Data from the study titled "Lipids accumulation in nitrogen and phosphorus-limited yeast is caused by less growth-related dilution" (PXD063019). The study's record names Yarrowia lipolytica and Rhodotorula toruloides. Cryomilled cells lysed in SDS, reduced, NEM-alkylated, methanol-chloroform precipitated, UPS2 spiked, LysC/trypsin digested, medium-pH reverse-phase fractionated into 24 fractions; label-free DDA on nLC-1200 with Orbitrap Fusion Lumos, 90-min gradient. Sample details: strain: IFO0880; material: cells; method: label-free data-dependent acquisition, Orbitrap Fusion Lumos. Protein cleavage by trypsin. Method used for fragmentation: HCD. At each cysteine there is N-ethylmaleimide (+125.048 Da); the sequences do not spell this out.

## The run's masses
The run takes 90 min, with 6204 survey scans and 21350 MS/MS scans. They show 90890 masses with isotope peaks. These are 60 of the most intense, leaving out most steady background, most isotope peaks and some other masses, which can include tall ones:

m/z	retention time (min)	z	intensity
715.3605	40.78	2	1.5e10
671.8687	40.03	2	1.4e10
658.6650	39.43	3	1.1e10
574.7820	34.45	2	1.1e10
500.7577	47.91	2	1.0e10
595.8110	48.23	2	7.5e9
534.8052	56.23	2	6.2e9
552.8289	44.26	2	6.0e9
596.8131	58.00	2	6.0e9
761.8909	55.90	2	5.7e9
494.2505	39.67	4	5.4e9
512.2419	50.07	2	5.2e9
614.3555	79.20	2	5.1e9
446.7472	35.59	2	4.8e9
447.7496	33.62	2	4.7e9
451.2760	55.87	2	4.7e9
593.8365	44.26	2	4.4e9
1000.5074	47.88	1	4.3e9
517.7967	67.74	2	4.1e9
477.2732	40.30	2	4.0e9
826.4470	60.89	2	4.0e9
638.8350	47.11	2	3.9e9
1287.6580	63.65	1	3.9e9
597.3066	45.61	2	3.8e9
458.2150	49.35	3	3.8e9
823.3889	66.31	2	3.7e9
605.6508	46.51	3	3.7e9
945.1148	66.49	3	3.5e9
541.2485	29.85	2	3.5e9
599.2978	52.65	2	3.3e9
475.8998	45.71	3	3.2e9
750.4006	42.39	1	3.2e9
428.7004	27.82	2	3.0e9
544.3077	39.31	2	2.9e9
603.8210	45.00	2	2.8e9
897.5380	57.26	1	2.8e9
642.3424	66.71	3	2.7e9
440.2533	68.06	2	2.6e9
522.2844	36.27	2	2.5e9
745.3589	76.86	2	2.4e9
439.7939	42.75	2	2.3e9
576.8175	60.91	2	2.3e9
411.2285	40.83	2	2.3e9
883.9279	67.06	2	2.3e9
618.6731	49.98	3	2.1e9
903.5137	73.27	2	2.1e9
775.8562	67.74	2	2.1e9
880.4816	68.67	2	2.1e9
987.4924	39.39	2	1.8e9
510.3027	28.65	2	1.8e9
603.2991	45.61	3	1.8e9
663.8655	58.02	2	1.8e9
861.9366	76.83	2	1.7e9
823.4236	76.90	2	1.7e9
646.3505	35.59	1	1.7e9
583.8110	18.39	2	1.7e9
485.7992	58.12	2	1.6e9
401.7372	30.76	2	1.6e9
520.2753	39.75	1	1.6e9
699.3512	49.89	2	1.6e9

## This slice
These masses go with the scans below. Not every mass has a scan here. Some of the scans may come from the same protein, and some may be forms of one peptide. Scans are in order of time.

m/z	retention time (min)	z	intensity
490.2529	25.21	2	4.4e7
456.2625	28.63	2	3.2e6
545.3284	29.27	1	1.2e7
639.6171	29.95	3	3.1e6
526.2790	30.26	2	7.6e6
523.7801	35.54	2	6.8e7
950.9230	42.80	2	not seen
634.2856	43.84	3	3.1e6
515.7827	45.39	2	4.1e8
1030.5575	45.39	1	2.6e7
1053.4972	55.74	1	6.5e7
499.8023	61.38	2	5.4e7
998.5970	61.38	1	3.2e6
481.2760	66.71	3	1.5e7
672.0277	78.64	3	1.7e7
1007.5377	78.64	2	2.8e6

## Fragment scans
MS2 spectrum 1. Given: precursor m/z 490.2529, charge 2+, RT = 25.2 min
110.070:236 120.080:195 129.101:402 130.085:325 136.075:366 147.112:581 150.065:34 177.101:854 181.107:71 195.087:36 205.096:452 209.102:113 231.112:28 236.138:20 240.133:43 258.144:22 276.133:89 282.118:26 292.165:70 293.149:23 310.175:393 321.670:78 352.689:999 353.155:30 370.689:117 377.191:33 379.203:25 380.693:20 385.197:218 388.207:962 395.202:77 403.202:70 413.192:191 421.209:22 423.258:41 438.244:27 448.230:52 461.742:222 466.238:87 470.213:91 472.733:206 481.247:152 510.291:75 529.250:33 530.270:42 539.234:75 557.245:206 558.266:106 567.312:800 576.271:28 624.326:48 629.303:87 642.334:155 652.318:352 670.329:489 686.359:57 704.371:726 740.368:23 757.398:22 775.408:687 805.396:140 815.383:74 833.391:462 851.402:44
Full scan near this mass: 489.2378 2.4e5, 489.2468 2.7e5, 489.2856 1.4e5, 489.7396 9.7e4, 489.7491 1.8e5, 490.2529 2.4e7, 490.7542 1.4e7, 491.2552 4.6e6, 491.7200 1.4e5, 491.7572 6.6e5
Annotated peaks: immonium H = 110.070; immonium F = 120.080; y1-H2O = 129.101; y1-NH3 = 130.085; immonium Y = 136.075; y1 = 147.112; a2 = 177.101; internal AH-CO = 181.107; internal HG = 195.087; b2 = 205.096; internal AH = 209.102; internal GSI-H2O = 240.133; internal GSI = 258.144; b3 = 276.133; internal HGS = 282.118; y2-H2O = 292.165; y2-NH3 = 293.149; y2 = 310.175; y6++ = 352.689; internal AHGS = 353.155; y7-H2O++ = 379.203; a4 = 385.197; y7++ = 388.207; internal HGSI = 395.202; b4 = 413.192; internal GSIY = 421.209; y3 = 423.258; y8++ = 461.742; b5 = 470.213; prec-H2O++ = 481.247; y4 = 510.291; a6 = 529.250; b6-H2O = 539.234; b6 = 557.245; y5 = 567.312; a7 = 642.334; b7-H2O = 652.318; b7 = 670.329; y6-H2O = 686.359; y6 = 704.371; y7-H2O = 757.398; y7 = 775.408; a8 = 805.396; b8-H2O = 815.383; b8 = 833.391
Best hit: GFAHGSIYK
Probability: 0.99

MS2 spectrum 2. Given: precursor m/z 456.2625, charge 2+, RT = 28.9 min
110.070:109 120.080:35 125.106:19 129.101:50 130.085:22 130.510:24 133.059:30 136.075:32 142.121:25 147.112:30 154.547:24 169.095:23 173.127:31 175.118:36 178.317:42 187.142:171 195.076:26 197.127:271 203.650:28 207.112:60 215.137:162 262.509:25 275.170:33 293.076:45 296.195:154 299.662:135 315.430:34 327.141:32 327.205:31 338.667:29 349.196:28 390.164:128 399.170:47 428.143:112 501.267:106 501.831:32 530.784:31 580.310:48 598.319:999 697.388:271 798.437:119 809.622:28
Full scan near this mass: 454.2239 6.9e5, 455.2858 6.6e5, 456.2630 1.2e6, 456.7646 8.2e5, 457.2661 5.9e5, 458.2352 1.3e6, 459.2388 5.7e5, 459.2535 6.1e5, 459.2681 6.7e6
Annotated peaks: y1-H2O = 129.101; y1-NH3 = 130.085; y1 = 147.112; a2 = 187.142; b2-H2O = 197.127; b2 = 215.137; y2 = 275.170; b3-H2O = 296.195; y5++ = 299.662; y6++ = 349.196; y4 = 501.267; y5-H2O = 580.310; y5 = 598.319; y6 = 697.388; y7 = 798.437
Best hit: ITVPPEQK
Probability: 0.99

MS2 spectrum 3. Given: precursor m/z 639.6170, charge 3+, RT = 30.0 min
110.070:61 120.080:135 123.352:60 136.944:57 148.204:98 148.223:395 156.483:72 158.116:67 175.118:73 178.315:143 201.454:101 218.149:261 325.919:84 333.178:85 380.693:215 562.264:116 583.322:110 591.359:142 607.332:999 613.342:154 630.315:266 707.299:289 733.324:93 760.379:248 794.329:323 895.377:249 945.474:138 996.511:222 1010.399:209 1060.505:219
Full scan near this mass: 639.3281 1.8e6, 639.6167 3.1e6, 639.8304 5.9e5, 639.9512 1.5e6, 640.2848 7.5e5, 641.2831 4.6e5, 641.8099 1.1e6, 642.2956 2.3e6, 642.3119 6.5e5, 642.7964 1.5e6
Annotated peaks: immonium F = 120.080; y1 = 175.118; b7++ = 380.693; b10++ = 562.264; b6 = 613.342; y7 = 707.299; b14-H2O++ = 733.324; b7 = 760.379; y8 = 794.329; y9 = 895.377; y10 = 1010.399
Best hit: RLAGTNM[+15.9949]FDTSGDTSDGR
Probability: 0.90

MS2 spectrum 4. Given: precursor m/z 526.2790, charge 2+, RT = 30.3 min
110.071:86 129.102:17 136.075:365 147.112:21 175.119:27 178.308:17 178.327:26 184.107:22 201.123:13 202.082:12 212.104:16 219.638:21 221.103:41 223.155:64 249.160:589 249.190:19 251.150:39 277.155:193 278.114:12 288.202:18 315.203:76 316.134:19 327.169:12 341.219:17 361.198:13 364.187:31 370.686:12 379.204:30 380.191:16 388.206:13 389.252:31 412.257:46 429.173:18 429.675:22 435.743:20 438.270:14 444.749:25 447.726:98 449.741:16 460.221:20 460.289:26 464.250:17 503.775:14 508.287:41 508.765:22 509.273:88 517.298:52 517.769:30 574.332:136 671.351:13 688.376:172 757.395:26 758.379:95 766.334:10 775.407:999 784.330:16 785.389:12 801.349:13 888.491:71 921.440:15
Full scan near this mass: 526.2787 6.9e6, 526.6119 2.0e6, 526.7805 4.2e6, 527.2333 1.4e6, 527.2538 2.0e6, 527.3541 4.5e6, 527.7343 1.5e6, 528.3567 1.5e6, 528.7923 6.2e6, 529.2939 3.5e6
Annotated peaks: immonium Y = 136.075; y1 = 175.119; internal LS = 201.123; internal SN = 202.082; a2 = 249.160; b2 = 277.155; y2 = 288.202; b3 = 364.187; y8-H2O++ = 379.204; y8++ = 388.206; y3 = 389.252; y9-H2O++ = 435.743; y9++ = 444.749; b4-H2O = 460.221; y4 = 460.289; prec-NH3++ = 517.769; y6 = 574.332; y7-NH3 = 671.351; y7 = 688.376; y8-H2O = 757.395; y8-NH3 = 758.379; y8 = 775.407; y9 = 888.491
Best hit: YLSNGGATLR
Probability: 0.99

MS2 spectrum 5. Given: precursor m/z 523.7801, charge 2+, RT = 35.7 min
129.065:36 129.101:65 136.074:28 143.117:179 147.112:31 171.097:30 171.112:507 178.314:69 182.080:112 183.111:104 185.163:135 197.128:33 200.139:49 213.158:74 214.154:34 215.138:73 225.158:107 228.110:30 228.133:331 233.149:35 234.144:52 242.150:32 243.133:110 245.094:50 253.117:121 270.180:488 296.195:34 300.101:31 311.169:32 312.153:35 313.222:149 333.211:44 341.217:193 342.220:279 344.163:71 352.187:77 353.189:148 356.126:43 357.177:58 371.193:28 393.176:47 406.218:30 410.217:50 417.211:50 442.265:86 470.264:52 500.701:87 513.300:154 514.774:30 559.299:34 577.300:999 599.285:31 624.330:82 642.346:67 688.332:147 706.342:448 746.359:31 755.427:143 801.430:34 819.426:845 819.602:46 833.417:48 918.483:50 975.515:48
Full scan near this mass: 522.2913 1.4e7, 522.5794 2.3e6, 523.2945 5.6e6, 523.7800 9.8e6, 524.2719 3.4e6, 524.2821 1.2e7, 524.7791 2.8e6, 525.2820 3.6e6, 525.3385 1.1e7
Annotated peaks: b2 = 129.065; y1-H2O = 129.101; y1 = 147.112; internal VL-CO = 185.163; a3 = 200.139; internal VL = 213.158; internal LE-CO = 215.138; b3 = 228.133; y2 = 234.144; internal LE = 243.133; internal PM[+15.9949] = 245.094; internal GVL = 270.180; a4 = 313.222; y3 = 333.211; b4 = 341.217; internal PM[+15.9949]V = 344.163; y7++ = 410.217; a5 = 442.265; b5 = 470.264; y5-CH4SO = 513.300; prec-H2O++ = 514.774; y5 = 577.300; y6-CH4SO = 642.346; y6-H2O = 688.332; y6 = 706.342; y7-CH4SO = 755.427; y7 = 819.426; y9 = 975.515
Best hit: AGVLEPM[+15.9949]VSK
Probability: 0.99

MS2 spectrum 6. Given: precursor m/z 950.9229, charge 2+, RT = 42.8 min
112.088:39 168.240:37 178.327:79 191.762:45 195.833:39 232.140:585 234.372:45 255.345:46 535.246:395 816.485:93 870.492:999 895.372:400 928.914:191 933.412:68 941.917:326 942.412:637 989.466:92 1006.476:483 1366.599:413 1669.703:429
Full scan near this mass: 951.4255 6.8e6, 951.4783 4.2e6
Annotated peaks: y2 = 232.140; y5 = 535.246; y9 = 895.372; prec-H2O++ = 941.917; prec-NH3++ = 942.412; b9 = 1006.476; b13 = 1366.599; b16 = 1669.703
Best hit: RLAGTNMFDTSGDTSDGR
Probability: 0.60

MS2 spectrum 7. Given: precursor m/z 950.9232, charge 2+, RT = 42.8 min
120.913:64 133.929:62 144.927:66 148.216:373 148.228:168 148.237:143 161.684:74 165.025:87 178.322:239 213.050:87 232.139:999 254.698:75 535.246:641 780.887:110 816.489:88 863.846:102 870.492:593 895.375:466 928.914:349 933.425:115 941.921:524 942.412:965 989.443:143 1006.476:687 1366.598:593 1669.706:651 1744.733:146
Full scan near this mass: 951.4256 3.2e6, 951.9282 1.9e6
Annotated peaks: y2 = 232.139; y5 = 535.246; y9 = 895.375; prec-H2O++ = 941.921; prec-NH3++ = 942.412; b9-NH3 = 989.443; b9 = 1006.476; b13 = 1366.598; b16 = 1669.706; y17 = 1744.733
Best hit: RLAGTNMFDTSGDTSDGR
Probability: 0.60

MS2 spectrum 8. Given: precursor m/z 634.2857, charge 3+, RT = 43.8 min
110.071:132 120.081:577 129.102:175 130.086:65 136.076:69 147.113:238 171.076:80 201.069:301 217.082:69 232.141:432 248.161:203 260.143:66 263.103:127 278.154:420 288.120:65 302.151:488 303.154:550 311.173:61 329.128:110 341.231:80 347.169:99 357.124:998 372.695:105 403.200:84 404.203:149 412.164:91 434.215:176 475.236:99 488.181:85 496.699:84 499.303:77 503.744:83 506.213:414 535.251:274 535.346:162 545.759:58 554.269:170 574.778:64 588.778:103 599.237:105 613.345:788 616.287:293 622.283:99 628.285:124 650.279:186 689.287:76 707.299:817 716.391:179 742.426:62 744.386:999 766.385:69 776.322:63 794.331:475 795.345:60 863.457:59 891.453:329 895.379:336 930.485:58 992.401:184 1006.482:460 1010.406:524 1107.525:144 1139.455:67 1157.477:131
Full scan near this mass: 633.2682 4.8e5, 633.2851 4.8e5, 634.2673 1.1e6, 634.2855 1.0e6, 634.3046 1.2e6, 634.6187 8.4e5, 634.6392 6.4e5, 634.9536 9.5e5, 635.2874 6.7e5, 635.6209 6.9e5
Against scan 3, the neutral mass is about 15.99 Da lighter. Recurring here: scan 3's b6, y7, y8, y9 and y10. Moved by the same mass, divided by the ion's charge: scan 3's b7 to 744.386, b7++ to 372.695, b10++ to 554.269.
Annotated peaks: immonium F = 120.081; internal DT = 217.082; y2 = 232.141; internal FD = 263.103; b3 = 341.231; y3 = 347.169; b7++ = 372.695; y10-H2O++ = 496.699; b5 = 499.303; b9++ = 503.744; y5 = 535.251; b10-NH3++ = 545.759; b10++ = 554.269; b11-H2O++ = 588.778; b6 = 613.345; prec-H2O+++ = 628.285; y6 = 650.279; y7-H2O = 689.287; y7 = 707.299; a7 = 716.391; b7 = 744.386; y8-H2O = 776.322; y8 = 794.331; a8 = 863.457; b8 = 891.453; y9 = 895.379; y10-H2O = 992.401; b9 = 1006.482; y10 = 1010.406; b10 = 1107.525; y11-H2O = 1139.455; y11 = 1157.477
Best hit: RLAGTNMFDTSGDTSDGR
Probability: 0.99

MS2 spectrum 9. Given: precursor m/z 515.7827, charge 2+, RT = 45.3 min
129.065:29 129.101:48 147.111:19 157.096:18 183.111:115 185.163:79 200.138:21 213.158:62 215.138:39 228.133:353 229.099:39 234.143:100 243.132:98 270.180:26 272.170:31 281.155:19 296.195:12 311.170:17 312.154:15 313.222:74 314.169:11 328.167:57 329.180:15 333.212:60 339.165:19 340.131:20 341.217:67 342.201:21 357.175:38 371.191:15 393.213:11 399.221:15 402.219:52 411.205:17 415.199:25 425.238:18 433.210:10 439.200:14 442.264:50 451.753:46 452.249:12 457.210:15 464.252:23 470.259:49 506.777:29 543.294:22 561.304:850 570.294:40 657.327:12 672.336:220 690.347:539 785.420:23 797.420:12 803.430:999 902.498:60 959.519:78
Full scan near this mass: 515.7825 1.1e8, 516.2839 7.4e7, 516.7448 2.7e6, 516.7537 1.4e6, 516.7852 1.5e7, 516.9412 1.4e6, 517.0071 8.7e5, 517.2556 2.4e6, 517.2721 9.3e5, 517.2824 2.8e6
Relative to scan 5, this peptide measures about 15.99 Da lighter. The peaks in common include that scan's b2, b3, b4, b5, y1, y2 and y3. Moved by the same mass, divided by the ion's charge: scan 5's y5 to 561.304, y6 to 690.347, y7 to 803.430, y7++ to 402.219, y9 to 959.519.
Annotated peaks: b2 = 129.065; y1-H2O = 129.101; y1 = 147.111; internal GV = 157.096; internal VL-CO = 185.163; a3 = 200.138; internal VL = 213.158; internal LE-CO = 215.138; b3 = 228.133; internal PM = 229.099; y2 = 234.143; internal LE = 243.132; internal GVL = 270.180; y5++ = 281.155; a4 = 313.222; internal PMV = 328.167; y3 = 333.212; b4 = 341.217; internal VLE = 342.201; y7-H2O++ = 393.213; internal GVLE = 399.221; y7++ = 402.219; internal PMVS = 415.199; a5 = 442.264; y8++ = 451.753; b5-H2O = 452.249; internal EPMV = 457.210; y4 = 464.252; b5 = 470.259; prec-H2O++ = 506.777; y5-H2O = 543.294; y5 = 561.304; y6-H2O = 672.336; y6 = 690.347; y7-H2O = 785.420; b8 = 797.420; y7 = 803.430; y8 = 902.498; y9 = 959.519
Best hit: AGVLEPMVSK
Probability: 0.99

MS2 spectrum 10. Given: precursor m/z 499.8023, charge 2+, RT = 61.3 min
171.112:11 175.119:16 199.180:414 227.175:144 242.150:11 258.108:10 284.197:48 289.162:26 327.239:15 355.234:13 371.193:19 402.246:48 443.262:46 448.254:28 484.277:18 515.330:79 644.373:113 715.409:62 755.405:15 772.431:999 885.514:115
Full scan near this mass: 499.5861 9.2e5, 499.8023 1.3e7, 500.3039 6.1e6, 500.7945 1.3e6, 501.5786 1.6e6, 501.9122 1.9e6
Annotated peaks: internal LG = 171.112; y1 = 175.119; a2 = 199.180; b2 = 227.175; internal LGA = 242.150; internal GAE = 258.108; b3 = 284.197; y2 = 289.162; a4 = 327.239; b4 = 355.234; internal LGAE = 371.193; y3 = 402.246; y8++ = 443.262; b5 = 484.277; y4 = 515.330; y5 = 644.373; y6 = 715.409; y7-NH3 = 755.405; y7 = 772.431; y8 = 885.514
Best hit: LLGAELLNR
Probability: 0.99

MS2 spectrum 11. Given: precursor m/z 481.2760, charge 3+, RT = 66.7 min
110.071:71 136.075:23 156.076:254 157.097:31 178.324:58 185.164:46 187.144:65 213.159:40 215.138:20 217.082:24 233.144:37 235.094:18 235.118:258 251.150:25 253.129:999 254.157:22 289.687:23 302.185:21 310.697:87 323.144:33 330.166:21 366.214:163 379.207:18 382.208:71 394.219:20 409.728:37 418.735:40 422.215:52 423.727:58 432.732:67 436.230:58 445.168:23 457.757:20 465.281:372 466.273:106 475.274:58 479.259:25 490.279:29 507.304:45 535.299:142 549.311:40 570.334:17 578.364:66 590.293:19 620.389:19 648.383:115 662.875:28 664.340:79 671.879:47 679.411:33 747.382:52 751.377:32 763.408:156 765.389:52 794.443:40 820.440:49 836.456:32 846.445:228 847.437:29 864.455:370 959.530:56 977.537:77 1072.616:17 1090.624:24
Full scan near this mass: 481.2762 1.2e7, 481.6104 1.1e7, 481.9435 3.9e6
Annotated peaks: immonium H = 110.071; y1 = 156.076; b2 = 157.097; internal IV-CO = 185.164; internal TI-CO = 187.144; internal IV = 213.159; internal TI = 215.138; internal DT = 217.082; y4++ = 233.144; y2-H2O = 235.118; internal HL = 251.150; y2 = 253.129; y5++ = 289.687; internal GQH = 323.144; internal IDT = 330.166; y3 = 366.214; internal QHL = 379.207; b7++ = 382.208; a4 = 394.219; b4 = 422.215; b8-H2O++ = 423.727; b8++ = 432.732; internal GQHL = 436.230; y4 = 465.281; prec-H2O+++ = 475.274; internal HLID = 479.259; a5 = 507.304; b5 = 535.299; y10-H2O++ = 570.334; y5 = 578.364; a6 = 620.389; b6 = 648.383; y12-H2O++ = 662.875; y12++ = 671.879; y6 = 679.411; b7 = 763.408; y7 = 794.443; a8 = 836.456; b8-H2O = 846.445; b8-NH3 = 847.437; b8 = 864.455; b9-H2O = 959.530; b9 = 977.537
Best hit: VGQHLIDTIVLPH
Probability: 0.99

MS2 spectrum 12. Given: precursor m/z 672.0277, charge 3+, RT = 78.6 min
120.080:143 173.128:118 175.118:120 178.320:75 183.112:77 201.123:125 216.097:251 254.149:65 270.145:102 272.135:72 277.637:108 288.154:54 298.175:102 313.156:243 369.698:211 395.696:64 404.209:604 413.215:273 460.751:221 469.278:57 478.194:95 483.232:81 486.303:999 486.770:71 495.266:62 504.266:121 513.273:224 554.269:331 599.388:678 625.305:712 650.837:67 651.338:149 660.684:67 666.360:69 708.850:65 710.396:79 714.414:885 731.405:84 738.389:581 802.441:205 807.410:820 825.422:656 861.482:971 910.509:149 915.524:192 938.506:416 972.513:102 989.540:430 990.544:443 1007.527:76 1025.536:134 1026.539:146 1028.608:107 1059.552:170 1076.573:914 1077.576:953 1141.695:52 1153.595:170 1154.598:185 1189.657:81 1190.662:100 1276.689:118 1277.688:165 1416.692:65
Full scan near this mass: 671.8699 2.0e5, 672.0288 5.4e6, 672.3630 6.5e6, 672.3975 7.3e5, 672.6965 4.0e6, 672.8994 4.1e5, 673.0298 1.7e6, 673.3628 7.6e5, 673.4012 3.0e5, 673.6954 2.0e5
Annotated peaks: immonium F = 120.080; internal LS-CO = 173.128; y1 = 175.118; internal LS-H2O = 183.112; internal LS = 201.123; internal SQ = 216.097; internal SIS-H2O = 270.145; b2 = 272.135; b5++ = 277.637; internal SIS = 288.154; b6++ = 313.156; b7++ = 369.698; b8-H2O++ = 404.209; b8++ = 413.215; b9-H2O++ = 460.751; y4-NH3 = 469.278; internal SQFD = 478.194; b4 = 483.232; y4 = 486.303; b10-H2O++ = 504.266; b10++ = 513.273; b5 = 554.269; y5 = 599.388; b6 = 625.305; b12++ = 650.837; a7 = 710.396; y6 = 714.414; b7 = 738.389; b8-H2O = 807.410; b8 = 825.422; y7 = 861.482; a9 = 910.509; b9 = 938.506; y8-NH3 = 972.513; y8 = 989.540; y8 isotope = 990.544; b10-H2O = 1007.527; b10 = 1025.536; b10 isotope = 1026.539; y9-NH3 = 1059.552; y9 = 1076.573; y9 isotope = 1077.576; b11 = 1153.595; b11 isotope = 1154.598; y10 = 1189.657; y10 isotope = 1190.662; y11 = 1276.689; y11 isotope = 1277.688
Best hit: RDPNAALSISQFDLPTLR
Probability: 0.99

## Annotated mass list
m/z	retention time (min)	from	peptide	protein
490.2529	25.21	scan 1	GFAHGSIYK	DNA-directed RNA polymerase subunit beta (A0A061BJQ2)
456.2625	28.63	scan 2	ITVPPEQK	T-complex protein 1 subunit alpha (A0A0K3CDU1)
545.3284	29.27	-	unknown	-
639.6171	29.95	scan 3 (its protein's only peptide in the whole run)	RLAGTNM[+15.9949]FDTSGDTSDGR	Endochitinase (A0A0K3CEB4) (rests on one peptide)
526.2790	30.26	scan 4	YLSNGGATLR	DNA-directed RNA polymerase subunit beta (A0A061BJQ2)
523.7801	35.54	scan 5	AGVLEPM[+15.9949]VSK	T-complex protein 1 subunit alpha (A0A0K3CDU1)
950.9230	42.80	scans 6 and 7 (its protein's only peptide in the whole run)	RLAGTNMFDTSGDTSDGR (uncertain)	Endochitinase (A0A0K3CEB4), if the peptide is right (rests on one peptide)
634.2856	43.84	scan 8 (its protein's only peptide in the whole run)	RLAGTNMFDTSGDTSDGR	Endochitinase (A0A0K3CEB4) (rests on one peptide)
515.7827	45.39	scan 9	AGVLEPMVSK	T-complex protein 1 subunit alpha (A0A0K3CDU1)
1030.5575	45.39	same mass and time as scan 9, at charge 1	AGVLEPMVSK	T-complex protein 1 subunit alpha (A0A0K3CDU1)
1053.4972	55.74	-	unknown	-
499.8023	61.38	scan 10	LLGAELLNR	RHTO0S24e01596g1_1 (A0A061BGW2)
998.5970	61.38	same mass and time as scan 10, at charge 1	LLGAELLNR	RHTO0S24e01596g1_1 (A0A061BGW2)
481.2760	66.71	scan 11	VGQHLIDTIVLPH	DNA-directed RNA polymerase subunit beta (A0A061BJQ2)
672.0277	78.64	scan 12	RDPNAALSISQFDLPTLR	RHTO0S24e01596g1_1 (A0A061BGW2)
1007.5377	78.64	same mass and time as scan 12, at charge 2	RDPNAALSISQFDLPTLR	RHTO0S24e01596g1_1 (A0A061BGW2)

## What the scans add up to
- Scans 1, 4 and 11: 3 peptides of DNA-directed RNA polymerase subunit beta (RHTO0S_14e01024g, A0A061BJQ2). These scans cover residues 270-279, 365-377 and 811-819 of its 1235 residues.
- Scans 2, 5 and 9: 2 peptides of T-complex protein 1 subunit alpha (FGENESH: predicted gene_7.140, A0A0K3CDU1). These scans cover residues 516-525 and 546-553 of its 560 residues.
- Scans 10 and 12: 2 peptides of RHTO0S24e01596g1_1 (RHTO0S_24e01596g, A0A061BGW2). These scans cover residues 1682-1690 and 2030-2047 of its 2101 residues.